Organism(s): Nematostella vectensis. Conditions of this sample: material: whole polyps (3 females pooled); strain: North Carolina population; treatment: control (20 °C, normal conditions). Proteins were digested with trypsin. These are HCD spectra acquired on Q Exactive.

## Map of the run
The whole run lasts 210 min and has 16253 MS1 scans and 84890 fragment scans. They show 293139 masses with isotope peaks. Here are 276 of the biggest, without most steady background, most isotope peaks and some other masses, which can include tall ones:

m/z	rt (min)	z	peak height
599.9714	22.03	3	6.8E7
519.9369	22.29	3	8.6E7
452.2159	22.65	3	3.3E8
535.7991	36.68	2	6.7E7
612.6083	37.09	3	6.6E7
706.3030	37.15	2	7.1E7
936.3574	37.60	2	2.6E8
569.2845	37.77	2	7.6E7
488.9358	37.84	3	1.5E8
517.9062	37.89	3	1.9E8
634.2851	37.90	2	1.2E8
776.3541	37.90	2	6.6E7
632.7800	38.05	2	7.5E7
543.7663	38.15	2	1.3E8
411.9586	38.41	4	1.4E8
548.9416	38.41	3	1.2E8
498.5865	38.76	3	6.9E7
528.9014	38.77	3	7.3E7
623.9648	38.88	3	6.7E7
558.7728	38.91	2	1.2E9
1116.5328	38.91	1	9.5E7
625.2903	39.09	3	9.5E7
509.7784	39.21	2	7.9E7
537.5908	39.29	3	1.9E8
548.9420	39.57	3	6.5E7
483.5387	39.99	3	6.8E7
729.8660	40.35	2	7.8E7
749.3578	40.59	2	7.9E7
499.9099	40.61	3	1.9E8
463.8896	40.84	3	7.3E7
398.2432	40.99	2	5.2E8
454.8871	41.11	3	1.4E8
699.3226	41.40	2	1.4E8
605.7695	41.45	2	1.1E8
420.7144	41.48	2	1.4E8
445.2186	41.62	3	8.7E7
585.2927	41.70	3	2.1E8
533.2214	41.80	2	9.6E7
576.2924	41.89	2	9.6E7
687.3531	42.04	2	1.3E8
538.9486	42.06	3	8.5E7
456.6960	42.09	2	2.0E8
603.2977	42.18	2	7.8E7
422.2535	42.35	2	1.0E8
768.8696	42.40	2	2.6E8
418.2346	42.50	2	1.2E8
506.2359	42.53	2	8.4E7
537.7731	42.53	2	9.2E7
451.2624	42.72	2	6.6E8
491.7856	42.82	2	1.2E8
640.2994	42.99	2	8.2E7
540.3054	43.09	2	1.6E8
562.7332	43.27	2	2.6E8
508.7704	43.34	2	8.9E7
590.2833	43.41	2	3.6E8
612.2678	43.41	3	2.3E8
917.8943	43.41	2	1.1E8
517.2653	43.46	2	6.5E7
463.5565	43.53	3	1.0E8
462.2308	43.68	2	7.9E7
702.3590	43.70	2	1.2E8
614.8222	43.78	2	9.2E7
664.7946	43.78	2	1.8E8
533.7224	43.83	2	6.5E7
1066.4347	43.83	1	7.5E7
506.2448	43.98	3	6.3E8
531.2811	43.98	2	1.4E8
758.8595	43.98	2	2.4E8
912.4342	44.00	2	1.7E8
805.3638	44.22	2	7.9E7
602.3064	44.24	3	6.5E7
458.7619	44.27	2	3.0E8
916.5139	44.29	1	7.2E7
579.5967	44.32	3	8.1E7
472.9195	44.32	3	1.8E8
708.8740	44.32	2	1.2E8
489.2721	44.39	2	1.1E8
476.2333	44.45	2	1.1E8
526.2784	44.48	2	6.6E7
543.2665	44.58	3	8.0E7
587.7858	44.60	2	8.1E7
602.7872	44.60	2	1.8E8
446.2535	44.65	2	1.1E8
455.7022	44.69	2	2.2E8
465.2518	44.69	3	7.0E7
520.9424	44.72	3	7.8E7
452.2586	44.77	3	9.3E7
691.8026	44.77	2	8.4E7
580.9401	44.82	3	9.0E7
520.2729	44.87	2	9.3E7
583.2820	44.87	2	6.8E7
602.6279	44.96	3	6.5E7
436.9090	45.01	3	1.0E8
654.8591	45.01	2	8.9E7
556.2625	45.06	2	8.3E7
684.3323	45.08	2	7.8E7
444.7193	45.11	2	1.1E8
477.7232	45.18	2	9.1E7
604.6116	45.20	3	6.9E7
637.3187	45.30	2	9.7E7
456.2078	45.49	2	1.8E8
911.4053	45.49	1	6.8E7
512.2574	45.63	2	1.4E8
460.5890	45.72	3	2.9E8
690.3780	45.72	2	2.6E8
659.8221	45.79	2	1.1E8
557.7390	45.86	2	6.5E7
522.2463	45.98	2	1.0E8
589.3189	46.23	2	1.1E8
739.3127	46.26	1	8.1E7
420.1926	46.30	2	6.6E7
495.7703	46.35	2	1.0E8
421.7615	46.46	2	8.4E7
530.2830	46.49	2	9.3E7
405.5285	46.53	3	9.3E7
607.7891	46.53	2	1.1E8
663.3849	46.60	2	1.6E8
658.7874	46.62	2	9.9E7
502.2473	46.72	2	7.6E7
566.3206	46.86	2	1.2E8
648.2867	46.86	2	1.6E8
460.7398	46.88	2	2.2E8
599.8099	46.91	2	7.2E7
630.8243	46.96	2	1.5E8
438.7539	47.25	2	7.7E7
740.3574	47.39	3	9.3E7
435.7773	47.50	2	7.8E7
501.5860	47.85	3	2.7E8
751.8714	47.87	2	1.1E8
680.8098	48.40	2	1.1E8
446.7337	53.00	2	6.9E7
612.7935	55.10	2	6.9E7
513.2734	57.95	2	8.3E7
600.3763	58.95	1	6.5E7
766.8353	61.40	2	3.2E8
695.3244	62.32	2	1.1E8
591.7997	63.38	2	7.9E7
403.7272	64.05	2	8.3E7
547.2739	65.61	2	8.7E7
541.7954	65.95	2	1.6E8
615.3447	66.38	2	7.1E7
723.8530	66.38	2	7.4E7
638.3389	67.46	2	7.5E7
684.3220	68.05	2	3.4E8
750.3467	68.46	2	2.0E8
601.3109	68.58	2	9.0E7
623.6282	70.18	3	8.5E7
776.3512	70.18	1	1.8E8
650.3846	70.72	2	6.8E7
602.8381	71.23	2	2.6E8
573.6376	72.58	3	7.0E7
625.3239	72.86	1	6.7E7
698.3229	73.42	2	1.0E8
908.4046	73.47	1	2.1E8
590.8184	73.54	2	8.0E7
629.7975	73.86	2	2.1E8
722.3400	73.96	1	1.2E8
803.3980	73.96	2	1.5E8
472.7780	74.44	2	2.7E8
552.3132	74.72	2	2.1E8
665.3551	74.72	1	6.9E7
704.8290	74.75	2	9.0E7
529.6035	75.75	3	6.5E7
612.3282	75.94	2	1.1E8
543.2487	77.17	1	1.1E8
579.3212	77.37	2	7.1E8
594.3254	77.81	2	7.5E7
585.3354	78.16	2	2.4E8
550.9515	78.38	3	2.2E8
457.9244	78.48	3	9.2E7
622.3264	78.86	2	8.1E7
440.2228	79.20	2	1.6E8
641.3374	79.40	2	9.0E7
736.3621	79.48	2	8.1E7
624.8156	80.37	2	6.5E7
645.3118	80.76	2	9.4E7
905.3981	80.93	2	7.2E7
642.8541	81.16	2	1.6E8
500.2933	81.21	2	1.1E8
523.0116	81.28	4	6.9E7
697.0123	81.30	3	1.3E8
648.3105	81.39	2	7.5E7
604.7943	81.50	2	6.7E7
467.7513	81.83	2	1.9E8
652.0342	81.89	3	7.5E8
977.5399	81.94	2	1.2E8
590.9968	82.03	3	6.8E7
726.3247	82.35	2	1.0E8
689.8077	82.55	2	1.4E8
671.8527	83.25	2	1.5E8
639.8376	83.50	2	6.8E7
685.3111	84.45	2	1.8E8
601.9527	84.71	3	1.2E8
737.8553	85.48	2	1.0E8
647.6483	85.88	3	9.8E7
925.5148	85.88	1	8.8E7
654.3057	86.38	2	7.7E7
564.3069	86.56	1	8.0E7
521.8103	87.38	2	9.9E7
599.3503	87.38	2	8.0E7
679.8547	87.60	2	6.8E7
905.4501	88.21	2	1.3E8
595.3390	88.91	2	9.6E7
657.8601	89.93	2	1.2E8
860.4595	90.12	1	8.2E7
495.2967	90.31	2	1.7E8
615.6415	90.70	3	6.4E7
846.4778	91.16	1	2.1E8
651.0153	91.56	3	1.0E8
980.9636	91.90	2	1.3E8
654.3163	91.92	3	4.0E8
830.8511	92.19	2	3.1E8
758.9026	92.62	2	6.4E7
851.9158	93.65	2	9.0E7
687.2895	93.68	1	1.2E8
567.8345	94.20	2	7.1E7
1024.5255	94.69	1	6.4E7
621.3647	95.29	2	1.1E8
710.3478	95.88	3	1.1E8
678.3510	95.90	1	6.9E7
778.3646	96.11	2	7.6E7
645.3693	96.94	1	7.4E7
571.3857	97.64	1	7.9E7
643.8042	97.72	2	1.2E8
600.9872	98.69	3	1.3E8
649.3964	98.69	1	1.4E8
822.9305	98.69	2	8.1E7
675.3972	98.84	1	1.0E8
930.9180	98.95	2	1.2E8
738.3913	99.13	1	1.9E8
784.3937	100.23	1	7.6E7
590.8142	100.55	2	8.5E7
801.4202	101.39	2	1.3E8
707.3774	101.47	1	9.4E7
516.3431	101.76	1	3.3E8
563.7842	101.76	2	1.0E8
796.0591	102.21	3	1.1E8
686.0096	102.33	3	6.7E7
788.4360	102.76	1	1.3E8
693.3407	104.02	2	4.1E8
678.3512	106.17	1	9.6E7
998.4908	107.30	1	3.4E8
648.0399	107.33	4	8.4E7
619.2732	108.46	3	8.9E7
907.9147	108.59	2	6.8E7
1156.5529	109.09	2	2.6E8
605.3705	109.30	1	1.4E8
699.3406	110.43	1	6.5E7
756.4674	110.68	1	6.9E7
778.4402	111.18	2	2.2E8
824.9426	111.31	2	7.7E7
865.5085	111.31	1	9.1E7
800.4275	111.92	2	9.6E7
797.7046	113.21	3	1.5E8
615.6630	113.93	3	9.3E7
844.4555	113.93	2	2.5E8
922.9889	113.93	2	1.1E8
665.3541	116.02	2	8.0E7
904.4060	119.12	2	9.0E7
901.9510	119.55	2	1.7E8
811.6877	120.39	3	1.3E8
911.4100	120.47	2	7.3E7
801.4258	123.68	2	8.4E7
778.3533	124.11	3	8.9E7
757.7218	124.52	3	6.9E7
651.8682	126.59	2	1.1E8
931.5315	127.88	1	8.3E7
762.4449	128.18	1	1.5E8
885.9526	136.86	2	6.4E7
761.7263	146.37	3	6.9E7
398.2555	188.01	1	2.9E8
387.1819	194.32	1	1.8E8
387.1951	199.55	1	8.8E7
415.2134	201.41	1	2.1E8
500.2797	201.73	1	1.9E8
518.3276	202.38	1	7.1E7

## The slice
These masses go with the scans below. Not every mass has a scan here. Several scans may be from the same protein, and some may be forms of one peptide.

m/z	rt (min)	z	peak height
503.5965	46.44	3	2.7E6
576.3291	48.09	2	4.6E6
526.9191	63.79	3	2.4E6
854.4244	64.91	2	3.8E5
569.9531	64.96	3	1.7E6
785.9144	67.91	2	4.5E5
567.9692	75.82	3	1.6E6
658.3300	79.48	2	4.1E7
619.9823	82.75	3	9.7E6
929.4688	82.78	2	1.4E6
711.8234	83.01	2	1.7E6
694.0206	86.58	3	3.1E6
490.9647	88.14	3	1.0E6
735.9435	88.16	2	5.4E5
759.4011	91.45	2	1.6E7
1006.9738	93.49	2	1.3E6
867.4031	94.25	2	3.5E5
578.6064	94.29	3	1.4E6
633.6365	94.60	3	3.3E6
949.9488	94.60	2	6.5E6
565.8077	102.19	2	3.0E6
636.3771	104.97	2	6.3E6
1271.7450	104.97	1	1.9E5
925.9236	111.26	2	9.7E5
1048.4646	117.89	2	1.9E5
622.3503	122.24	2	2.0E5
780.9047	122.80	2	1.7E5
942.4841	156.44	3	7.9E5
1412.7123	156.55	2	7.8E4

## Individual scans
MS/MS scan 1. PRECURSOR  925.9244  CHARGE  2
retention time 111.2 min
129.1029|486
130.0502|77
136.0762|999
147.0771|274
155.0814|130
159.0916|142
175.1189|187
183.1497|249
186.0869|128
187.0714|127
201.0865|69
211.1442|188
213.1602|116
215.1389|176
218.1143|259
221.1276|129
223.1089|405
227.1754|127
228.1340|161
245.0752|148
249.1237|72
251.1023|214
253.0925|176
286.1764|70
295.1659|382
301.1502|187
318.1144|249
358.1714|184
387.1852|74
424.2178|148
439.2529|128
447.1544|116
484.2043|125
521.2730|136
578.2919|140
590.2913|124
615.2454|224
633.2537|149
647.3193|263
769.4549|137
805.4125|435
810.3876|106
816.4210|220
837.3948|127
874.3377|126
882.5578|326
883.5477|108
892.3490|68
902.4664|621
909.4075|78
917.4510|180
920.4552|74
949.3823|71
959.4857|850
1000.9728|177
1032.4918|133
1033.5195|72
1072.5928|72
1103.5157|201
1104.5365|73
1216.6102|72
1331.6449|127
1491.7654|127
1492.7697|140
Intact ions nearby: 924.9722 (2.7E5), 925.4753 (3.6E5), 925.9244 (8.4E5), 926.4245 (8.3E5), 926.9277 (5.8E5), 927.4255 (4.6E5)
What it could be:
1) MADESVC(+57.02)VGPPPTGASYL (90%)
From: Propionyl-CoA carboxylase alpha chain, mitochondrial (NEMVEDRAFT_v1g171935, A7SLP5)
Annotated peaks: 136.0762 [imm Y], 295.1659 [y2], 318.1144 [b3], 424.2178 [int. PPTGA], 447.1544 [b4], 521.2730 [int. PPPTGA], 615.2454 [b6-H2O], 633.2537 [b6], 805.4125 [y8], 874.3377 [b8-H2O], 892.3490 [b8], 902.4664 [y9], 949.3823 [b9], 959.4857 [y10]

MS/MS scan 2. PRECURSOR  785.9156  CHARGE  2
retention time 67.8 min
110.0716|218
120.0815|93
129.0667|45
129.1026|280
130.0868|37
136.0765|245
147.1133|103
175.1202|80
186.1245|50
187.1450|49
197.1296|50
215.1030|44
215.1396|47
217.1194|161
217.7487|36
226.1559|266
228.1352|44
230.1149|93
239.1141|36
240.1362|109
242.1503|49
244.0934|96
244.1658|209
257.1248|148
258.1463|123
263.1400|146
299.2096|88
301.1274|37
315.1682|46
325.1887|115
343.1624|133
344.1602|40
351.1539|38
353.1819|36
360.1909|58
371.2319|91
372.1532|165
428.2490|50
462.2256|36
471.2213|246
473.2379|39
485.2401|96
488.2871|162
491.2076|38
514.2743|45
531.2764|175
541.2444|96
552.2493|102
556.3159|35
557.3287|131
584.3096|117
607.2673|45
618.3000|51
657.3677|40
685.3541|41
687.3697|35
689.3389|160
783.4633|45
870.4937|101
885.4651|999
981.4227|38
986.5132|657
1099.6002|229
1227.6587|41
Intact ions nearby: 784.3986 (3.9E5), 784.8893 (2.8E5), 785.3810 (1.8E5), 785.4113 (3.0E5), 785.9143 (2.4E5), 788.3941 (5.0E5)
What it could be:
1) VDQQITPVASPVC(+57.02)R via the M+1 peak (99%)
From: Mutator-like transposase domain-containing protein (NEMVEDRAFT_v1g245240, A7SH47)
Annotated peaks: 175.1202 [y1], 187.1450 [int. IT-CO], 197.1296 [int. PV], 215.1030 [b2], 215.1396 [int. IT], 240.1362 [int. VAS-H2O], 242.1503 [int. QI], 244.0934 [int. DQ], 257.1248 [int. QQ], 258.1463 [int. VAS], 315.1682 [a3], 343.1624 [b3], 372.1532 [int. DQQ], 471.2213 [b4], 485.2401 [y9-NH3 2+], 531.2764 [y4], 584.3096 [b5], 618.3000 [y5], 685.3541 [b6], 689.3389 [y6], 885.4651 [y8], 986.5132 [y9], 1099.6002 [y10], 1227.6587 [y11]

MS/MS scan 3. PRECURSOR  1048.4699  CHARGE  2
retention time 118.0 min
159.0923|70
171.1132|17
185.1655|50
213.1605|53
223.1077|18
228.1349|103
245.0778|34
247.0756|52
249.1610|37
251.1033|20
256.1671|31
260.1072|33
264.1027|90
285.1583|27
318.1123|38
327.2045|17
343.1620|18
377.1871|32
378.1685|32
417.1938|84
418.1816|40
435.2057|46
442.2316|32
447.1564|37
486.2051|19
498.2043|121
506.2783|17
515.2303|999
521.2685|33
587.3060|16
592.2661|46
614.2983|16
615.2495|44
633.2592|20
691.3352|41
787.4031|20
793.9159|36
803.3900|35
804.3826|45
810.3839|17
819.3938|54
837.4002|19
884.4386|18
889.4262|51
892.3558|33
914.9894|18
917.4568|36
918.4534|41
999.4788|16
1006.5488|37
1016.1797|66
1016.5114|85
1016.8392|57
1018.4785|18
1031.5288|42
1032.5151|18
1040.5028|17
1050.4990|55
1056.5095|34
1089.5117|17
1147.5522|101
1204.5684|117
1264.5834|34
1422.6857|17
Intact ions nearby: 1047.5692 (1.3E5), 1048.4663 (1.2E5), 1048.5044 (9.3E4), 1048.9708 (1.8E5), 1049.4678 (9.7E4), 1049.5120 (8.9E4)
Relative to scan 1, this peptide measures about 245.09 Da heavier. Shared peaks include scan 1's b3, b4, b6 and b8. Moved by the same mass: scan 1's y8 to 1050.4990 (y10 here), y9 to 1147.5522 (y11 here), y10 to 1204.5684 (y12 here).
What it could be:
1) MADESVC(+57.02)VGPPPTGASYLNM (90%)
From: Propionyl-CoA carboxylase alpha chain, mitochondrial (NEMVEDRAFT_v1g171935, A7SLP5)
Annotated peaks: 247.0756 [y2-NH3], 264.1027 [y2], 318.1123 [b3], 377.1871 [y3], 447.1564 [b4], 615.2495 [b6-H2O], 633.2592 [b6], 892.3558 [b8], 1050.4990 [y10], 1147.5522 [y11], 1204.5684 [y12]

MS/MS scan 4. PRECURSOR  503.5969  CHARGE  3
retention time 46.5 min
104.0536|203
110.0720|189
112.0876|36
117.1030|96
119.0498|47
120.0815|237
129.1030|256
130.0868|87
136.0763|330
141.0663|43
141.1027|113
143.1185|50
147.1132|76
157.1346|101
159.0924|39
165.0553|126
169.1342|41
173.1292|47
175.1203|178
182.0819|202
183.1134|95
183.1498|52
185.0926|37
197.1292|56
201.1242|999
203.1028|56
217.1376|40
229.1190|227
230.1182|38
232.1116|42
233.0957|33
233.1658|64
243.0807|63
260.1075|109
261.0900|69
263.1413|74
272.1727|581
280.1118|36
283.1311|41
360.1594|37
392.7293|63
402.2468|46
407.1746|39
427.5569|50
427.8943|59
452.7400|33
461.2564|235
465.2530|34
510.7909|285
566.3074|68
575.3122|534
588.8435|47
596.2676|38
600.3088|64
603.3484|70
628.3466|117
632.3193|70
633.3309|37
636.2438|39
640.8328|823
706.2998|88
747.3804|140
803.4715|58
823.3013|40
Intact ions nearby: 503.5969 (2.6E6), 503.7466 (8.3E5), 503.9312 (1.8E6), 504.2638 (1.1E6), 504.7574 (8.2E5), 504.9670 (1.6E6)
What it could be:
1) DLMEVHRPEINR (99%)
From: Mutator-like transposase domain-containing protein (NEMVEDRAFT_v1g245240, A7SH47)
Annotated peaks: 104.0536 [imm M], 110.0720 [imm H], 112.0876 [imm R-NH3], 175.1203 [y1], 201.1242 [a2], 229.1190 [b2], 233.0957 [int. ME-CO], 243.0807 [int. ME-H2O], 261.0900 [int. ME], 360.1594 [b3], 392.7293 [y6 2+], 402.2468 [y3], 427.5569 [y10 3+], 427.8943 [y10 3+ iso1], 452.7400 [y7-NH3 2+], 461.2564 [y7 2+], 465.2530 [y11 3+], 510.7909 [y8 2+], 566.3074 [y9-H2O 2+], 575.3122 [y9 2+], 628.3466 [y5], 632.3193 [y10-NH3 2+], 640.8328 [y10 2+]

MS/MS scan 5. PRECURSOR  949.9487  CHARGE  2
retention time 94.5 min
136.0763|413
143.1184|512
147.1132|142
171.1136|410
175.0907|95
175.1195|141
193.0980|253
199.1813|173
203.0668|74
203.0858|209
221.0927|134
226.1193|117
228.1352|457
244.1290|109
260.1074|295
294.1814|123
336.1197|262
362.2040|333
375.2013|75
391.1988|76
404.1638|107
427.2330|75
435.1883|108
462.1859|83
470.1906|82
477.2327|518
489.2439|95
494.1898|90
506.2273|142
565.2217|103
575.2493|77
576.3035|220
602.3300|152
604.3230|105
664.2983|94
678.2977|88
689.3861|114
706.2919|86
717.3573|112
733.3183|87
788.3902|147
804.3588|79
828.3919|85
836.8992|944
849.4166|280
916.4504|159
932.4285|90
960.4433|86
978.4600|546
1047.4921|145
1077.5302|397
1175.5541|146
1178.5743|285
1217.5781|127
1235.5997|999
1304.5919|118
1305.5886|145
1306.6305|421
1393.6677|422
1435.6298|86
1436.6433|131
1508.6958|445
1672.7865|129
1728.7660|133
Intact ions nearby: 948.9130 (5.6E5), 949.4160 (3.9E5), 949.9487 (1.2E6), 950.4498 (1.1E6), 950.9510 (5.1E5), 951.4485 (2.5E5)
What it could be:
1) AVGYDSAGTVEC(+57.02)LVDSQK (99%)
From: Propionyl-CoA carboxylase alpha chain, mitochondrial (NEMVEDRAFT_v1g171935, A7SLP5)
Annotated peaks: 136.0763 [imm Y], 143.1184 [a2], 147.1132 [y1], 171.1136 [b2], 193.0980 [int. GY-CO], 203.0668 [int. DS], 221.0927 [int. GY], 228.1352 [b3], 336.1197 [int. GYD], 362.2040 [y3], 391.1988 [b4], 435.1883 [int. VGYD], 477.2327 [y4], 506.2273 [b5], 575.2493 [b6-H2O], 576.3035 [y5], 664.2983 [b7], 689.3861 [y6], 804.3588 [b9-H2O], 849.4166 [y7], 960.4433 [y8-H2O], 978.4600 [y8], 1077.5302 [y9], 1178.5743 [y10], 1217.5781 [y11-H2O], 1235.5997 [y11], 1305.5886 [b13-H2O], 1306.6305 [y12], 1393.6677 [y13], 1508.6958 [y14]

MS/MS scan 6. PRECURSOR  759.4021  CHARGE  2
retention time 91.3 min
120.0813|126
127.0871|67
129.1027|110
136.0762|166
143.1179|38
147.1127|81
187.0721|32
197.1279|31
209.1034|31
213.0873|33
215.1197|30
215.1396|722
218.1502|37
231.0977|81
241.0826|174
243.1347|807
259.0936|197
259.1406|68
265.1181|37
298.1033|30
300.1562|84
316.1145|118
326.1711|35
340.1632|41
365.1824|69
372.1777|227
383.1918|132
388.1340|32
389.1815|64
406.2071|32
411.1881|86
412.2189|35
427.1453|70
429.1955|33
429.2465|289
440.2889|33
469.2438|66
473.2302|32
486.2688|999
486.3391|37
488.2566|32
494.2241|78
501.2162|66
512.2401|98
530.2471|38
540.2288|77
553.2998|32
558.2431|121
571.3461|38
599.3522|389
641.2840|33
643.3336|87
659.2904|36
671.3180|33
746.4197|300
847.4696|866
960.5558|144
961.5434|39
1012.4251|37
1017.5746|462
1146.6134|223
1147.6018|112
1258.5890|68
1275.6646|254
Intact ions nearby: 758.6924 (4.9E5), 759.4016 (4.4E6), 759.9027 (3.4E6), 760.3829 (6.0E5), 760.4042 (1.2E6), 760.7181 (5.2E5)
What it could be:
1) LEEEGITFIGPNAK (99%)
From: Propionyl-CoA carboxylase alpha chain, mitochondrial (NEMVEDRAFT_v1g171935, A7SLP5)
Annotated peaks: 120.0813 [imm F], 129.1027 [y1-H2O], 147.1127 [y1], 187.0721 [int. EG], 215.1396 [a2], 218.1502 [y2], 231.0977 [int. EE-CO], 241.0826 [int. EE-H2O], 243.1347 [b2], 259.0936 [int. EE], 298.1033 [int. EEG-H2O], 300.1562 [int. EGI], 316.1145 [int. EEG], 340.1632 [int. GPNA], 372.1777 [b3], 388.1340 [int. EEE], 412.2189 [y4-NH3], 429.1955 [int. EEGI], 429.2465 [y4], 469.2438 [y5-NH3], 486.2688 [y5], 501.2162 [b4], 530.2471 [a5], 540.2288 [b5-H2O], 558.2431 [b5], 599.3522 [y6], 643.3336 [a6], 671.3180 [b6], 746.4197 [y7], 847.4696 [y8], 960.5558 [y9], 1017.5746 [y10], 1146.6134 [y11], 1275.6646 [y12]

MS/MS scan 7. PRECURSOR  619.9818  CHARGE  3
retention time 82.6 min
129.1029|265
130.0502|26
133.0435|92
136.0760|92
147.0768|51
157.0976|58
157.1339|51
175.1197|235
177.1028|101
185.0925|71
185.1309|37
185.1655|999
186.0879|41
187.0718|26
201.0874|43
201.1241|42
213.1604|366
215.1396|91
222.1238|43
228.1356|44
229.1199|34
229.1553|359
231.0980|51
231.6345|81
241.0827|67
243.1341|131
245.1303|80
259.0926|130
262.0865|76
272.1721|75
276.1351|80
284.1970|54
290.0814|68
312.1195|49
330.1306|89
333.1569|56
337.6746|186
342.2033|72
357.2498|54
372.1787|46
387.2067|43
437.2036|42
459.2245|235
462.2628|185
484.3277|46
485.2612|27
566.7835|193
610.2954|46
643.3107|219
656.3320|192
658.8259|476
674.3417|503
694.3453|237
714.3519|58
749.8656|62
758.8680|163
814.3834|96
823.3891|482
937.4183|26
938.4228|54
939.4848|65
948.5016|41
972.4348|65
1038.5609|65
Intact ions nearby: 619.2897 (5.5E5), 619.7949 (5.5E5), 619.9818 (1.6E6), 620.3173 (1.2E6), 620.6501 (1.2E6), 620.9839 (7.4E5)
What it could be:
1) VIEEAPSPFVDPDMRR (99%)
From: Propionyl-CoA carboxylase alpha chain, mitochondrial (NEMVEDRAFT_v1g171935, A7SLP5)
Annotated peaks: 157.0976 [int. PS-CO], 175.1197 [y1], 185.0925 [int. PS], 185.1655 [a2], 201.0874 [int. EA], 213.1604 [b2], 215.1396 [int. IE-CO], 231.0980 [int. EE-CO], 231.6345 [y3 2+], 241.0827 [int. EE-H2O], 243.1341 [int. IE], 245.1303 [int. PF], 259.0926 [int. EE], 312.1195 [int. EEA-H2O], 330.1306 [int. EEA], 337.6746 [y5 2+], 342.2033 [b3], 372.1787 [int. IEE], 459.2245 [int. PFVD], 462.2628 [y3], 566.7835 [y9 2+], 610.2954 [y10 2+], 643.3107 [int. PSPFVD], 656.3320 [y5-H2O], 658.8259 [y11 2+], 674.3417 [y5], 694.3453 [y12 2+], 749.8656 [y13-H2O 2+], 758.8680 [y13 2+], 814.3834 [y14-H2O 2+], 823.3891 [y14 2+]

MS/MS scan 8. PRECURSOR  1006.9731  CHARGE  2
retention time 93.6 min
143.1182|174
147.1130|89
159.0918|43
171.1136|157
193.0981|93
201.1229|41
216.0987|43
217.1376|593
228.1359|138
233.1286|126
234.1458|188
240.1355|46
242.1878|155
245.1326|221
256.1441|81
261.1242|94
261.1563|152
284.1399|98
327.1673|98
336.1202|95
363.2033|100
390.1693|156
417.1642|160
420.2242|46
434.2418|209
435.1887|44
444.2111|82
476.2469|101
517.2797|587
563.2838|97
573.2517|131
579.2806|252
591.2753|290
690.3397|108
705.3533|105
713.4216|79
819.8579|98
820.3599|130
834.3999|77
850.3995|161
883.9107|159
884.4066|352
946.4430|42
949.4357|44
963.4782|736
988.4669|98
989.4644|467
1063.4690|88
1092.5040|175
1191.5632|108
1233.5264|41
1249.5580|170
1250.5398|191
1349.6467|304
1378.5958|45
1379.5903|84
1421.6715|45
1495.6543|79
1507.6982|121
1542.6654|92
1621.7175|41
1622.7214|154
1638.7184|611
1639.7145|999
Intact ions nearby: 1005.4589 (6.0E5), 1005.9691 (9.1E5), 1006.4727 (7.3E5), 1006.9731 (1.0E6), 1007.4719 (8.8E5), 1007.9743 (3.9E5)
Against scan 5, the neutral mass is about 114.05 Da heavier. Shared peaks include that scan's b2 and b3. Moved by the same mass: scan 5's y1 to 261.1563 (y2 here), y3 to 476.2469 (y4 here), y4 to 591.2753 (y5 here), y5 to 690.3397 (y6 here), y8 to 1092.5040 (y9 here).
What it could be:
1) AVGYDSAGTVEC(+57.02)LVDSQKN (99%)
From: Propionyl-CoA carboxylase alpha chain, mitochondrial (NEMVEDRAFT_v1g171935, A7SLP5)
Annotated peaks: 143.1182 [a2], 171.1136 [b2], 216.0987 [int. SAG], 228.1359 [b3], 261.1563 [y2], 336.1202 [int. GYD], 435.1887 [int. VGYD], 476.2469 [y4], 573.2517 [y5-H2O], 591.2753 [y5], 690.3397 [y6], 884.4066 [y16-H2O 2+], 946.4430 [y8-NH3], 1092.5040 [y9], 1191.5632 [y10], 1349.6467 [y12], 1507.6982 [y14], 1622.7214 [y15]

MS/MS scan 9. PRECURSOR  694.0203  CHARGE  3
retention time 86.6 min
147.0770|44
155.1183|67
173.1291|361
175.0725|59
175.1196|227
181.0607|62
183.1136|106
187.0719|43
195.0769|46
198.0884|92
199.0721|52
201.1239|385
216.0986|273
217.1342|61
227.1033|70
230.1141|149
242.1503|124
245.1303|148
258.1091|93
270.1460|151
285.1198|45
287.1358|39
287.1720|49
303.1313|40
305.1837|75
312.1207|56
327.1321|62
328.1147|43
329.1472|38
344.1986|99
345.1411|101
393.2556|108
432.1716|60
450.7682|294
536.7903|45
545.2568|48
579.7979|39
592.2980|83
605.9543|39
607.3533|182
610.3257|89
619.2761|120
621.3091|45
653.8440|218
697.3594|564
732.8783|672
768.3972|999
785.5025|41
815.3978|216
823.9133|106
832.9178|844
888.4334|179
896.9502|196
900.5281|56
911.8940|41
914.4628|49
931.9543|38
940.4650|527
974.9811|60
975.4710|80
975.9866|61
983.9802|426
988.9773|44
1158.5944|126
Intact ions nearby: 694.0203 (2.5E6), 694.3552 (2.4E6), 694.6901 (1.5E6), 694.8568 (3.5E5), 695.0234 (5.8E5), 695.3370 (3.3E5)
What it could be:
1) LSSQEAASSFGDDRLLVER (99%)
From: Propionyl-CoA carboxylase alpha chain, mitochondrial (NEMVEDRAFT_v1g171935, A7SLP5)
Annotated peaks: 147.0770 [int. SS-CO], 173.1291 [a2], 175.0725 [int. SS], 175.1196 [y1], 183.1136 [b2-H2O], 198.0884 [int. SQ-H2O], 201.1239 [b2], 216.0986 [int. SQ], 230.1141 [int. AAS], 258.1091 [int. QE], 270.1460 [b3-H2O], 285.1198 [int. SSQ-H2O], 287.1358 [y2-NH3], 303.1313 [int. SSQ], 327.1321 [int. SQE-H2O], 329.1472 [int. QEA], 345.1411 [int. SQE], 393.2556 [y6 2+], 432.1716 [int. SSQE], 450.7682 [y7 2+], 536.7903 [y9 2+], 545.2568 [b5], 610.3257 [y10 2+], 653.8440 [y11 2+], 697.3594 [y12 2+], 732.8783 [y13 2+], 768.3972 [y14 2+], 785.5025 [y6], 823.9133 [y15-H2O 2+], 832.9178 [y15 2+], 888.4334 [y16-NH3 2+], 896.9502 [y16 2+], 900.5281 [y7], 931.9543 [y17-NH3 2+], 940.4650 [y17 2+], 974.9811 [y18-H2O 2+], 975.4710 [y18-NH3 2+], 983.9802 [y18 2+]

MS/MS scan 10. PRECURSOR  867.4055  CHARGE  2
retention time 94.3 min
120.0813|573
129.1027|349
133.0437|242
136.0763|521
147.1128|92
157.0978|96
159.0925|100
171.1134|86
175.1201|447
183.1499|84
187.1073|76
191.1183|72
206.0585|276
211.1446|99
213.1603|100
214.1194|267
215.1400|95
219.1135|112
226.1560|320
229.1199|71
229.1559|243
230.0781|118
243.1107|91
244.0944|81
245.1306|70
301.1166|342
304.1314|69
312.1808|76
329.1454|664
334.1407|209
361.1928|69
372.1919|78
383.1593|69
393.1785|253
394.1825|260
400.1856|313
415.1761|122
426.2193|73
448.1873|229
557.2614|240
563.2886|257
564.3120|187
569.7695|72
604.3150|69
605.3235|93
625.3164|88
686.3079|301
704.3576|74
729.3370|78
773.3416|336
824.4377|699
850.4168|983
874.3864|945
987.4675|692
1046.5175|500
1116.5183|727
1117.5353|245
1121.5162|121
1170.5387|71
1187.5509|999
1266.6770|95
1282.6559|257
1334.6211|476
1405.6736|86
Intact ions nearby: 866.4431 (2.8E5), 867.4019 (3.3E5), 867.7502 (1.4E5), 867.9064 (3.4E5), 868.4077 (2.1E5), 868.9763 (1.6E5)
What it could be:
1) VNDAFAEITSEMNHR (99%)
From: Mutator-like transposase domain-containing protein (NEMVEDRAFT_v1g245240, A7SH47)
Annotated peaks: 120.0813 [imm F], 175.1201 [y1], 191.1183 [int. AF-CO], 214.1194 [b2], 215.1400 [int. IT], 219.1135 [int. AF], 230.0781 [int. ND], 301.1166 [int. NDA], 312.1808 [y2], 329.1454 [b3], 334.1407 [int. DAF], 372.1919 [a4], 383.1593 [b4-NH3], 400.1856 [b4], 426.2193 [y3], 448.1873 [int. NDAF], 557.2614 [y4], 686.3079 [y5], 773.3416 [y6], 874.3864 [y7], 987.4675 [y8], 1116.5183 [y9], 1170.5387 [y10-NH3], 1187.5509 [y10], 1334.6211 [y11], 1405.6736 [y12]

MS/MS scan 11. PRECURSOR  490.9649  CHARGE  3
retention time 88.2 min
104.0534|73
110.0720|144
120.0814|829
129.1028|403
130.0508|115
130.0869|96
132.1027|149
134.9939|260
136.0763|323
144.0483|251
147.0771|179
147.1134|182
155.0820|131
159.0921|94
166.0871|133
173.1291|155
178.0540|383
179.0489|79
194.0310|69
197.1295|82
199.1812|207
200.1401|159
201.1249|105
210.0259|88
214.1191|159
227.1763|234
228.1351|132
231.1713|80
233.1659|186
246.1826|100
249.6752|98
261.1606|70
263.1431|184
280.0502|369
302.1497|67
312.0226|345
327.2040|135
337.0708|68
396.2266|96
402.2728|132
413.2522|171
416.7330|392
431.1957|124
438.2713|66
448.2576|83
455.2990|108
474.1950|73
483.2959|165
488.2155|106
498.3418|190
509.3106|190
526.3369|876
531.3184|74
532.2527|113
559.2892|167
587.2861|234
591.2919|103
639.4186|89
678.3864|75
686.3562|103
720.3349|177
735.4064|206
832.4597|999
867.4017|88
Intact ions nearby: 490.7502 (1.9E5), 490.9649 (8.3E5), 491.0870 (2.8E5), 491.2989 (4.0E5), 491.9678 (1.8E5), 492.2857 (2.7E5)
What it could be:
1) AKVNIIPGFEGVVK (99%)
From: Propionyl-CoA carboxylase alpha chain, mitochondrial (NEMVEDRAFT_v1g171935, A7SLP5)
Annotated peaks: 120.0814 [imm F], 129.1028 [y1-H2O], 130.0869 [y1-NH3], 147.1134 [y1], 173.1291 [y3 2+], 200.1401 [b2], 246.1826 [y2], 302.1497 [int. PGF], 327.2040 [int. VNI], 396.2266 [b4-NH3], 402.2728 [y4], 413.2522 [b4], 416.7330 [y8 2+], 431.1957 [int. PGFE], 438.2713 [int. NIIP], 455.2990 [int. KVNI], 488.2155 [int. PGFEG], 498.3418 [a5], 509.3106 [b5-NH3], 526.3369 [b5], 531.3184 [y5], 587.2861 [int. PGFEGV], 639.4186 [b6], 678.3864 [y6], 735.4064 [y7], 832.4597 [y8]

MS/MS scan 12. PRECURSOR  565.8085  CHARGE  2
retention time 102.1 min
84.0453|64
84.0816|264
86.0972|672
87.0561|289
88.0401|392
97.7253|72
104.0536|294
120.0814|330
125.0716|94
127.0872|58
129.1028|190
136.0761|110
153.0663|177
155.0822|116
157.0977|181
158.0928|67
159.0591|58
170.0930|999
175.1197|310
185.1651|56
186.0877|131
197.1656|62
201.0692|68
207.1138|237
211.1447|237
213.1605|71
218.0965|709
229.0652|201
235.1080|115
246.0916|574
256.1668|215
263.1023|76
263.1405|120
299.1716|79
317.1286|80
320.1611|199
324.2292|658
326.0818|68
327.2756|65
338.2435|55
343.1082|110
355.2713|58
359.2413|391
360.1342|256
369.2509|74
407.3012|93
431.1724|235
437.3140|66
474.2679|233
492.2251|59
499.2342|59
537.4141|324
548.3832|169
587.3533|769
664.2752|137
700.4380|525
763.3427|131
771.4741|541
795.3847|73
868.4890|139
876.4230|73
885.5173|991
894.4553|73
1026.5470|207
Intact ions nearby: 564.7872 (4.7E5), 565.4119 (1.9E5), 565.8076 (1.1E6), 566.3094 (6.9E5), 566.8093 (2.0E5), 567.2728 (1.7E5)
What it could be:
1) NMNAILDAIR (99%)
From: Propionyl-CoA carboxylase alpha chain, mitochondrial (NEMVEDRAFT_v1g171935, A7SLP5)
Annotated peaks: 86.0972 [imm L/I], 87.0561 [a1], 88.0401 [imm D], 104.0536 [imm M], 158.0928 [y1-NH3], 175.1197 [y1], 186.0877 [int. NA], 218.0965 [a2], 229.0652 [b2-NH3], 246.0916 [b2], 299.1716 [int. NAI], 317.1286 [int. MNA], 343.1082 [b3-NH3], 359.2413 [y3], 360.1342 [b3], 431.1724 [b4], 474.2679 [y4], 587.3533 [y5], 700.4380 [y6], 771.4741 [y7], 868.4890 [y8-NH3], 885.5173 [y8]

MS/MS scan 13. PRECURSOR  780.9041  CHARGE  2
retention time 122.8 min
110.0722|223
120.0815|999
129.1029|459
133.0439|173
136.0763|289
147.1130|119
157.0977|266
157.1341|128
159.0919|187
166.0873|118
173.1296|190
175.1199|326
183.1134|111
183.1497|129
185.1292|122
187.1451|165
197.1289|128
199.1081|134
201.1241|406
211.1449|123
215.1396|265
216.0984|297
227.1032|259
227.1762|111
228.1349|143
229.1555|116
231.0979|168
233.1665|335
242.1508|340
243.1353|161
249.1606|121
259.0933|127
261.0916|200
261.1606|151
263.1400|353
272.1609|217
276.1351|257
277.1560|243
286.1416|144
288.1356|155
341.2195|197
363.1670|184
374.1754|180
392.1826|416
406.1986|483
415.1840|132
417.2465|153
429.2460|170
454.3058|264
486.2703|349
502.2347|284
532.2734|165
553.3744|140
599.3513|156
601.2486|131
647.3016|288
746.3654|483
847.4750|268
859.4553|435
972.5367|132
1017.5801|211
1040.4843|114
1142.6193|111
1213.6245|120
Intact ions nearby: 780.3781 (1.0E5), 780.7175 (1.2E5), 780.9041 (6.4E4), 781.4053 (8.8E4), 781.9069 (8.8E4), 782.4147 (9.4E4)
Compared with scan 6, this peptide measures about 43.00 Da heavier. Shared peaks include scan 6's y1, y4, y5, y6, y8 and y10. Shifted by that mass: scan 6's b2 to 286.1416, b3 to 415.1840, b5 to 601.2486.
What it could be:
1) (+43.01)-LEEEGITFIGPNAK (90%)
From: Propionyl-CoA carboxylase alpha chain, mitochondrial (NEMVEDRAFT_v1g171935, A7SLP5)
Annotated peaks: 120.0815 [imm F], 129.1029 [a1], 147.1130 [y1], 157.0977 [b1], 201.1241 [y2-NH3], 272.1609 [int. GIT], 286.1416 [b2], 415.1840 [b3], 429.2460 [y4], 486.2703 [y5], 599.3513 [y6], 601.2486 [b5], 847.4750 [y8], 1017.5801 [y10]

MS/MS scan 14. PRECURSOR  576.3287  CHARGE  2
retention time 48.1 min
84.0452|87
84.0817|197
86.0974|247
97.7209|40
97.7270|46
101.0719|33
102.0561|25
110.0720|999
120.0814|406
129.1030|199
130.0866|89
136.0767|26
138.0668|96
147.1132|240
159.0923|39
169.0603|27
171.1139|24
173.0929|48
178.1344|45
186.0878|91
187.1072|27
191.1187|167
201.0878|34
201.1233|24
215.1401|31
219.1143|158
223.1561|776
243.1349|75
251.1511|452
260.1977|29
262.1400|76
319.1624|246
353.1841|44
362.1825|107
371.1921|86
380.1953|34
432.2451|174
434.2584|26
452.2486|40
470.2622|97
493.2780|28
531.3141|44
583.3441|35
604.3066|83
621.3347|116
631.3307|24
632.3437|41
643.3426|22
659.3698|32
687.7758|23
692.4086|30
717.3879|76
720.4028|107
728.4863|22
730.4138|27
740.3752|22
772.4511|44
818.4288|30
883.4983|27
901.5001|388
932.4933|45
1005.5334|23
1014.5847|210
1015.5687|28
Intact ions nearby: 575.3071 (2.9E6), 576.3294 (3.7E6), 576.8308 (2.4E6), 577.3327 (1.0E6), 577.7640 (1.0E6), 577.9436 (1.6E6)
What it could be:
1) HIEIQVIGDK (99%)
From: Propionyl-CoA carboxylase alpha chain, mitochondrial (NEMVEDRAFT_v1g171935, A7SLP5)
Annotated peaks: 84.0452 [imm E-H2O], 84.0817 [imm K-NH3], 86.0974 [imm L/I], 101.0719 [imm Q], 102.0561 [imm E], 110.0720 [imm H], 129.1030 [y1-H2O], 130.0866 [y1-NH3], 147.1132 [y1], 171.1139 [int. IG], 215.1401 [int. IE-CO], 223.1561 [a2], 243.1349 [int. IE], 251.1511 [b2], 262.1400 [y2], 319.1624 [y3], 353.1841 [int. EIQ-H2O], 362.1825 [b3-H2O], 371.1921 [int. EIQ], 380.1953 [b3], 432.2451 [y4], 470.2622 [int. EIQV], 493.2780 [b4], 531.3141 [y5], 604.3066 [b5-NH3], 621.3347 [b5], 659.3698 [y6], 692.4086 [a6], 720.4028 [b6], 772.4511 [y7], 883.4983 [y8-H2O], 901.5001 [y8], 1005.5334 [b9], 1014.5847 [y9]

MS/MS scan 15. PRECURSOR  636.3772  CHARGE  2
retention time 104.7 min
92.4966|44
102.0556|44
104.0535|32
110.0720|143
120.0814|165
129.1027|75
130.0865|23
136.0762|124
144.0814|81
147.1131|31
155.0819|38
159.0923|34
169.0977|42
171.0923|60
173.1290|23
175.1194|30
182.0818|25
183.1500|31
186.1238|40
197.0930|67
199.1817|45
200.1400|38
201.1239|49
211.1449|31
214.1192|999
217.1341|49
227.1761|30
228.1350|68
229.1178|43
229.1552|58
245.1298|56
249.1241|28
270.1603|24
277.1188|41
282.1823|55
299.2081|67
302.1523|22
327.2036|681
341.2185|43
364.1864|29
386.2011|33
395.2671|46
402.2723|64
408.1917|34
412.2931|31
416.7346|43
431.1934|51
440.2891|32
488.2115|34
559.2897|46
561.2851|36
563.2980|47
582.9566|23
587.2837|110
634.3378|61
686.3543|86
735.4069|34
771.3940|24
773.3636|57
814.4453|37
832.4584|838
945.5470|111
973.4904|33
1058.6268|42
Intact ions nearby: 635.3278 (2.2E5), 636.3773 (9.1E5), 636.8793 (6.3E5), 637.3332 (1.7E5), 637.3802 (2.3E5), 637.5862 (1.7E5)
Compared with scan 11, the neutral mass is about 199.13 Da lighter. Shared peaks include that scan's y1, y4, y7, y8 and y8 2+. Shifted by that mass: scan 11's b4 to 214.1192 (b2 here), b5 to 327.2036 (b3 here), b6 to 440.2891 (b4 here).
What it could be:
1) VNIIPGFEGVVK (99%)
From: Propionyl-CoA carboxylase alpha chain, mitochondrial (NEMVEDRAFT_v1g171935, A7SLP5)
Annotated peaks: 102.0556 [imm E], 120.0814 [imm F], 129.1027 [y1-H2O], 130.0865 [y1-NH3], 147.1131 [y1], 155.0819 [int. PG], 183.1500 [int. IP-CO], 186.1238 [a2], 197.0930 [b2-NH3], 199.1817 [int. II-CO], 200.1400 [int. NI-CO], 211.1449 [int. IP], 214.1192 [b2], 227.1761 [int. II], 228.1350 [int. NI], 229.1552 [y2-NH3], 249.1241 [int. FE-CO], 277.1188 [int. FE], 299.2081 [a3], 302.1523 [int. PGF], 327.2036 [b3], 341.2185 [int. NII], 402.2723 [y4], 412.2931 [a4], 416.7346 [y8 2+], 431.1934 [int. PGFE], 440.2891 [b4], 587.2837 [int. PGFEGV], 735.4069 [y7], 814.4453 [y8-H2O], 832.4584 [y8], 945.5470 [y9], 1058.6268 [y10]

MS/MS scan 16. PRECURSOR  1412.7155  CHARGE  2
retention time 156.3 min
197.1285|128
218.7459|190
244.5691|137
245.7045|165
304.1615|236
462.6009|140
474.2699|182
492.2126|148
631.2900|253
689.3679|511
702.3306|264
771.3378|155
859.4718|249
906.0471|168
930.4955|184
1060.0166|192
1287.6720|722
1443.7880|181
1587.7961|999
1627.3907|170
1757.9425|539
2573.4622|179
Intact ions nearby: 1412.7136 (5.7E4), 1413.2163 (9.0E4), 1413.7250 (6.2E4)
What it could be:
1) GFDTALSDLFGLGSGVSGNVAAVSQAVER (90%)
From: Mutator-like transposase domain-containing protein (NEMVEDRAFT_v1g245240, A7SH47)
Annotated peaks: 304.1615 [y2], 474.2699 [y4], 492.2126 [b5], 689.3679 [y6], 859.4718 [y8], 930.4955 [y9], 1287.6720 [y13], 1443.7880 [y15], 1587.7961 [y17], 1757.9425 [y19]

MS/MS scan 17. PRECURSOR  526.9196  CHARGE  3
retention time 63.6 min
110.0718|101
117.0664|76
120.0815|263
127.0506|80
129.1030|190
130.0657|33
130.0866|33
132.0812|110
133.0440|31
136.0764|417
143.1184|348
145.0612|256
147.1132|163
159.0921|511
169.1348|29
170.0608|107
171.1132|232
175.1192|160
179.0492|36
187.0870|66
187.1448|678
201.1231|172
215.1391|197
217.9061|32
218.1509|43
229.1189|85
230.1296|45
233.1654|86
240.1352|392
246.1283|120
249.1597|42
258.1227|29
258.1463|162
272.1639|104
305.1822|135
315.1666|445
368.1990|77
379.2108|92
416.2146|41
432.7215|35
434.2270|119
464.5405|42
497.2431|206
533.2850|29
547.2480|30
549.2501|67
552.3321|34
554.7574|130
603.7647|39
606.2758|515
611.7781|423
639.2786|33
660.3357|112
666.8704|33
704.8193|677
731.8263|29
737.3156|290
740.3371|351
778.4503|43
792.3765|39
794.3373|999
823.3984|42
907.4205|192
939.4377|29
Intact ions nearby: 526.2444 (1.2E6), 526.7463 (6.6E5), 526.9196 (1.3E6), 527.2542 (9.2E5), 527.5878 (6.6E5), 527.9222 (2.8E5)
What it could be:
1) VAWNDEEAREGFR (99%)
From: Propionyl-CoA carboxylase alpha chain, mitochondrial (NEMVEDRAFT_v1g171935, A7SLP5)
Annotated peaks: 120.0815 [imm F], 143.1184 [a2], 159.0921 [imm W], 171.1132 [b2], 175.1192 [y1], 368.1990 [y6 2+], 379.2108 [y3], 432.7215 [y7 2+], 497.2431 [y8 2+], 554.7574 [y9 2+], 611.7781 [y10 2+], 704.8193 [y11 2+], 731.8263 [y12-NH3 2+], 740.3371 [y12 2+]

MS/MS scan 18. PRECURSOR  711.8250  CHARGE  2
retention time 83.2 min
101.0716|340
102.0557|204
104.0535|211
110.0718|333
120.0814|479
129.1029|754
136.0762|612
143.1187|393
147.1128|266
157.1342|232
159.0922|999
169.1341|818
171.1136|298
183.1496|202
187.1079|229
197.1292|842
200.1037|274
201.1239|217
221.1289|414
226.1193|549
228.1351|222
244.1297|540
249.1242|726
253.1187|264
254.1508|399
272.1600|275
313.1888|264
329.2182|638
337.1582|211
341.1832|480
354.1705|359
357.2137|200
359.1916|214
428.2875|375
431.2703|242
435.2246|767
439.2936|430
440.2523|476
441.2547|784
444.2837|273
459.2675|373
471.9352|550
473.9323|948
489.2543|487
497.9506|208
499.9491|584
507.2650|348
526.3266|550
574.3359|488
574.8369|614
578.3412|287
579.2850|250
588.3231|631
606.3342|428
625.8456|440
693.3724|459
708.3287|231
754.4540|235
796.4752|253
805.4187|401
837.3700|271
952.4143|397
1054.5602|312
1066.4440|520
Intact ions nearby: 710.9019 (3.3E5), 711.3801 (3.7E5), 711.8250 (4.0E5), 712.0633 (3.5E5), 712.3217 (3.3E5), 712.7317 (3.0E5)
What it could be:
1) VAWNDEEAREGF (90%)
From: Propionyl-CoA carboxylase alpha chain, mitochondrial (NEMVEDRAFT_v1g171935, A7SLP5)
Annotated peaks: 102.0557 [imm E], 120.0814 [imm F], 143.1187 [a2], 159.0922 [imm W], 171.1136 [b2], 579.2850 [y5], 708.3287 [y6], 837.3700 [y7], 952.4143 [y8], 1066.4440 [y9]

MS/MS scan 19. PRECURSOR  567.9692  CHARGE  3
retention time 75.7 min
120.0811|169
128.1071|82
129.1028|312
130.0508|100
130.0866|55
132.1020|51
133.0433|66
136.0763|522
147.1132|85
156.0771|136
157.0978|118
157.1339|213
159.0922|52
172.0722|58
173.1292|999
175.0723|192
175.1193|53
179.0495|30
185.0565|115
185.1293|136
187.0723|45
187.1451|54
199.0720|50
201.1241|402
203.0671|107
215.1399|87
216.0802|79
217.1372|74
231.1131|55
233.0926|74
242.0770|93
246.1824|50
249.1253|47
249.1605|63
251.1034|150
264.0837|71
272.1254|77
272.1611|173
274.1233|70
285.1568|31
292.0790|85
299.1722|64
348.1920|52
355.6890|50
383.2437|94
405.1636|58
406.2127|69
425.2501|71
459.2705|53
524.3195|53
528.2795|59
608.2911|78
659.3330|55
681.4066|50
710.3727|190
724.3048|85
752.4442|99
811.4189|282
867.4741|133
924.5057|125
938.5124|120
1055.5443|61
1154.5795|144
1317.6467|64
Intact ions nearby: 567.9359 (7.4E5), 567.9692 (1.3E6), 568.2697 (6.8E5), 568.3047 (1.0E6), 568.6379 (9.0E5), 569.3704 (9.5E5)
What it could be:
1) TVAIYSEADANALHVK (99%)
From: Propionyl-CoA carboxylase alpha chain, mitochondrial (NEMVEDRAFT_v1g171935, A7SLP5)
Annotated peaks: 129.1028 [y1-H2O], 130.0866 [y1-NH3], 136.0763 [imm Y], 147.1132 [y1], 157.1339 [int. AI-CO], 173.1292 [a2], 185.1293 [int. AI], 187.0723 [int. AD], 201.1241 [b2], 233.0926 [int. YS-H2O], 246.1824 [y2], 251.1034 [int. YS], 272.1611 [b3], 299.1722 [int. NAL], 348.1920 [int. AIY], 383.2437 [y3], 659.3330 [y12 2+], 681.4066 [y6], 752.4442 [y7], 867.4741 [y8], 938.5124 [y9], 1154.5795 [y11], 1317.6467 [y12]

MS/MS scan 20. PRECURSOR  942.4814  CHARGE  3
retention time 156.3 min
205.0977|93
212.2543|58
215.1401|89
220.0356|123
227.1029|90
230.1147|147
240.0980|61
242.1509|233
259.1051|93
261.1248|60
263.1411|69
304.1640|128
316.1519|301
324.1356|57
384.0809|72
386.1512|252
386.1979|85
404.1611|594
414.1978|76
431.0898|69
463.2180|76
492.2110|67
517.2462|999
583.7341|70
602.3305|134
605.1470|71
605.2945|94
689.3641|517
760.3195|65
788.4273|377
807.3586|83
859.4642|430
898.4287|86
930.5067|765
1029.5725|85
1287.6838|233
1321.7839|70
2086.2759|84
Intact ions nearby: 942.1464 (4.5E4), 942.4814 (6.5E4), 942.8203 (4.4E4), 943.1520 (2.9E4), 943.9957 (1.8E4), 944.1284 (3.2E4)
What it could be:
1) GFDTALSDLFGLGSGVSGNVAAVSQAVER via the M+1 peak (90%)
From: Mutator-like transposase domain-containing protein (NEMVEDRAFT_v1g245240, A7SH47)
Annotated peaks: 205.0977 [b2], 242.1509 [int. VAA], 259.1051 [int. SGN], 304.1640 [y2], 316.1519 [int. LSD], 386.1979 [y3-NH3], 463.2180 [int. SDLF], 492.2110 [b5], 602.3305 [y5], 605.2945 [b6], 689.3641 [y6], 788.4273 [y7], 807.3586 [b8], 859.4642 [y8], 930.5067 [y9], 1029.5725 [y10], 1287.6838 [y13]

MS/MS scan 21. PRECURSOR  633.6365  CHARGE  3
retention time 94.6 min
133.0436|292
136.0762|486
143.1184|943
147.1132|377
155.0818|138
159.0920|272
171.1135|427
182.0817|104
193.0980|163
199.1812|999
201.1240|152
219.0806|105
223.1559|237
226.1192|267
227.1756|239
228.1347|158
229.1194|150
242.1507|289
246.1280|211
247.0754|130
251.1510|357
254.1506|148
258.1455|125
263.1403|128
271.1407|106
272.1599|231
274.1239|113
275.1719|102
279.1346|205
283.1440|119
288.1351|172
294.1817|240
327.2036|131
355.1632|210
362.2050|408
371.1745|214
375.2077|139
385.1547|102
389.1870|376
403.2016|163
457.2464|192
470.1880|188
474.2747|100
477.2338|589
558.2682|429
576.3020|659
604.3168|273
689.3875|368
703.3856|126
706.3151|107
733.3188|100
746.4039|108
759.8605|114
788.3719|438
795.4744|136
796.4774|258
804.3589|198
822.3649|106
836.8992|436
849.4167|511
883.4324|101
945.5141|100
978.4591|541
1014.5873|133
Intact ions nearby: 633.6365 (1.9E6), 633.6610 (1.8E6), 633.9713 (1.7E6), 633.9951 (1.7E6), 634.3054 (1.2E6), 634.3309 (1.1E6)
Same neutral mass as scan 5, in a different charge state and at about the same time. Shared peaks include scan 5's b3, y1, y3, y4, y5, y6, y7 and y8.
What it could be:
1) AVGYDSAGTVEC(+57.02)LVDSQK (99%)
From: Propionyl-CoA carboxylase alpha chain, mitochondrial (NEMVEDRAFT_v1g171935, A7SLP5)
Annotated peaks: 133.0436 [imm C(cam)], 136.0762 [imm Y], 143.1184 [a2], 147.1132 [y1], 171.1135 [b2], 228.1347 [b3], 258.1455 [y2-NH3], 275.1719 [y2], 362.2050 [y3], 477.2338 [y4], 576.3020 [y5], 689.3875 [y6], 804.3589 [b9-H2O], 822.3649 [b9], 849.4167 [y7], 978.4591 [y8]

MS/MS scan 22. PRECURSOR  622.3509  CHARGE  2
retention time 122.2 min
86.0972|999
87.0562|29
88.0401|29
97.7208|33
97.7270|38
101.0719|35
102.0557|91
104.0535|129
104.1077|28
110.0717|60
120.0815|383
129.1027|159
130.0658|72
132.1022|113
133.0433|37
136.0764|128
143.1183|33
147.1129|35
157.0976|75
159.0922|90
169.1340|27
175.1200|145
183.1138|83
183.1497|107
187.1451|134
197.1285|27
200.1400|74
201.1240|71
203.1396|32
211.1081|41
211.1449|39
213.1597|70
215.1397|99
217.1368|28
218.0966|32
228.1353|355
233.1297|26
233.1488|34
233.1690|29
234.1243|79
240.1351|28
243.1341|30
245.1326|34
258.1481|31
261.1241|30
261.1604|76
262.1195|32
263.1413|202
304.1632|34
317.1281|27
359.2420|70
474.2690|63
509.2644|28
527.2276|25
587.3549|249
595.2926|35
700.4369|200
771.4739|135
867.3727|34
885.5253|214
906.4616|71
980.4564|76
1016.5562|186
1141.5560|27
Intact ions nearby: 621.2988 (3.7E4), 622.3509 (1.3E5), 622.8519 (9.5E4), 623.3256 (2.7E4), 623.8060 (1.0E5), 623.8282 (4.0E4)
Compared with scan 12, the neutral mass is about 113.08 Da heavier. Shared peaks include that scan's y1, y3, y4, y5, y6, y7 and y8.
What it could be:
1) LNMNAILDAIR (99%)
From: Propionyl-CoA carboxylase alpha chain, mitochondrial (NEMVEDRAFT_v1g171935, A7SLP5)
Annotated peaks: 86.0972 [imm L/I], 87.0562 [imm N], 88.0401 [imm D], 104.0535 [imm M], 175.1200 [y1], 200.1400 [a2], 211.1081 [b2-NH3], 228.1353 [b2], 317.1281 [int. MNA], 359.2420 [y3], 474.2690 [y4], 527.2276 [b5-NH3], 587.3549 [y5], 700.4369 [y6], 771.4739 [y7], 885.5253 [y8], 1016.5562 [y9]

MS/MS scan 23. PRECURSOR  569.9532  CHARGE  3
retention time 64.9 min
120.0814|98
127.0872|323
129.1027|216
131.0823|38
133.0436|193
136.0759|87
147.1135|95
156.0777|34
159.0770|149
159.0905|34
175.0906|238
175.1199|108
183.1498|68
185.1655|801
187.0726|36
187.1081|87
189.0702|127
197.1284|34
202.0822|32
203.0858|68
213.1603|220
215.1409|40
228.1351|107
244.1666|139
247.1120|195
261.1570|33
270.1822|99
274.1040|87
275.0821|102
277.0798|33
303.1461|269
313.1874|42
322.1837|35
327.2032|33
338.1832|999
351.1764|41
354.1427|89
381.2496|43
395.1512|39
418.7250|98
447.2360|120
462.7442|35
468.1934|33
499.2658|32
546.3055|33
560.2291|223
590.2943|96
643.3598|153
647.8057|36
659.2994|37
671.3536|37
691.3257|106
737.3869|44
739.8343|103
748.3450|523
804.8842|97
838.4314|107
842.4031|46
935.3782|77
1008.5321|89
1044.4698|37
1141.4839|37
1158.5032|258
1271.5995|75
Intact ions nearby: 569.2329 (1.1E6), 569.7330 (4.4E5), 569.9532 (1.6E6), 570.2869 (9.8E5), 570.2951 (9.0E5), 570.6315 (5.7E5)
What it could be:
1) VINSDVEDLNRDYR (99%)
From: Mutator-like transposase domain-containing protein (NEMVEDRAFT_v1g245240, A7SH47)
Annotated peaks: 136.0759 [imm Y], 175.1199 [y1], 185.1655 [a2], 202.0822 [int. NS], 213.1603 [b2], 228.1351 [int. IN], 327.2032 [b3], 338.1832 [y2], 418.7250 [y6 2+], 499.2658 [int. DLNR], 590.2943 [y9 2+], 647.8057 [y10 2+], 691.3257 [y11 2+], 739.8343 [y12-NH3 2+], 748.3450 [y12 2+], 804.8842 [y13 2+]

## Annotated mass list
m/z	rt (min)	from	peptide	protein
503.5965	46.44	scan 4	DLMEVHRPEINR	Mutator-like transposase domain-containing protein (A7SH47)
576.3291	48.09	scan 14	HIEIQVIGDK	Propionyl-CoA carboxylase alpha chain, mitochondrial (A7SLP5)
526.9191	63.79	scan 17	VAWNDEEAREGFR	Propionyl-CoA carboxylase alpha chain, mitochondrial (A7SLP5)
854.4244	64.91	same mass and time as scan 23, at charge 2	VINSDVEDLNRDYR	Mutator-like transposase domain-containing protein (A7SH47)
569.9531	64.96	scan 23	VINSDVEDLNRDYR	Mutator-like transposase domain-containing protein (A7SH47)
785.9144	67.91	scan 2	VDQQITPVASPVC(+57.02)R via the M+1 peak	Mutator-like transposase domain-containing protein (A7SH47)
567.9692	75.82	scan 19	TVAIYSEADANALHVK	Propionyl-CoA carboxylase alpha chain, mitochondrial (A7SLP5)
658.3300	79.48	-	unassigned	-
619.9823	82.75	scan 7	VIEEAPSPFVDPDMRR	Propionyl-CoA carboxylase alpha chain, mitochondrial (A7SLP5)
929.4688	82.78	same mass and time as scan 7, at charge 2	VIEEAPSPFVDPDMRR	Propionyl-CoA carboxylase alpha chain, mitochondrial (A7SLP5)
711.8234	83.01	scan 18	VAWNDEEAREGF	Propionyl-CoA carboxylase alpha chain, mitochondrial (A7SLP5)
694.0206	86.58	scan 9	LSSQEAASSFGDDRLLVER	Propionyl-CoA carboxylase alpha chain, mitochondrial (A7SLP5)
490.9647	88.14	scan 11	AKVNIIPGFEGVVK	Propionyl-CoA carboxylase alpha chain, mitochondrial (A7SLP5)
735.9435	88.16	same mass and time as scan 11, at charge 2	AKVNIIPGFEGVVK	Propionyl-CoA carboxylase alpha chain, mitochondrial (A7SLP5)
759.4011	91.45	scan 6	LEEEGITFIGPNAK	Propionyl-CoA carboxylase alpha chain, mitochondrial (A7SLP5)
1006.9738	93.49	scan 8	AVGYDSAGTVEC(+57.02)LVDSQKN	Propionyl-CoA carboxylase alpha chain, mitochondrial (A7SLP5)
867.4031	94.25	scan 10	VNDAFAEITSEMNHR	Mutator-like transposase domain-containing protein (A7SH47)
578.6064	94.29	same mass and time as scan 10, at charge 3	VNDAFAEITSEMNHR	Mutator-like transposase domain-containing protein (A7SH47)
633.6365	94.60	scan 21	AVGYDSAGTVEC(+57.02)LVDSQK	Propionyl-CoA carboxylase alpha chain, mitochondrial (A7SLP5)
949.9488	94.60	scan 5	AVGYDSAGTVEC(+57.02)LVDSQK	Propionyl-CoA carboxylase alpha chain, mitochondrial (A7SLP5)
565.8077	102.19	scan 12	NMNAILDAIR	Propionyl-CoA carboxylase alpha chain, mitochondrial (A7SLP5)
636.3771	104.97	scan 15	VNIIPGFEGVVK	Propionyl-CoA carboxylase alpha chain, mitochondrial (A7SLP5)
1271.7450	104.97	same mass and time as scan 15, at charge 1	VNIIPGFEGVVK	Propionyl-CoA carboxylase alpha chain, mitochondrial (A7SLP5)
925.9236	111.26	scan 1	MADESVC(+57.02)VGPPPTGASYL	Propionyl-CoA carboxylase alpha chain, mitochondrial (A7SLP5)
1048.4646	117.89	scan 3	MADESVC(+57.02)VGPPPTGASYLNM	Propionyl-CoA carboxylase alpha chain, mitochondrial (A7SLP5)
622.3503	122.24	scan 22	LNMNAILDAIR	Propionyl-CoA carboxylase alpha chain, mitochondrial (A7SLP5)
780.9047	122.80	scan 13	(+43.01)-LEEEGITFIGPNAK	Propionyl-CoA carboxylase alpha chain, mitochondrial (A7SLP5)
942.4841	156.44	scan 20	GFDTALSDLFGLGSGVSGNVAAVSQAVER via the M+1 peak	Mutator-like transposase domain-containing protein (A7SH47)
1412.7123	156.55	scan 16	GFDTALSDLFGLGSGVSGNVAAVSQAVER	Mutator-like transposase domain-containing protein (A7SH47)

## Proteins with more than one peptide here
- Scans 1, 3, 5, 6, 7, 8, 9, 11, 12, 13, 14, 15, 17, 18, 19, 21 and 22: 15 peptides of Propionyl-CoA carboxylase alpha chain, mitochondrial (NEMVEDRAFT_v1g171935, A7SLP5). These scans cover residues 75-118, 142-155, 173-186, 206-237, 244-253, 274-289 and 301-319 of its 710 residues.
- Scans 2, 4, 10, 16, 20 and 23: 5 peptides of Mutator-like transposase domain-containing protein (NEMVEDRAFT_v1g245240, A7SH47). These scans cover residues 280-322, 362-376, 388-401 and 601-612 of its 680 residues.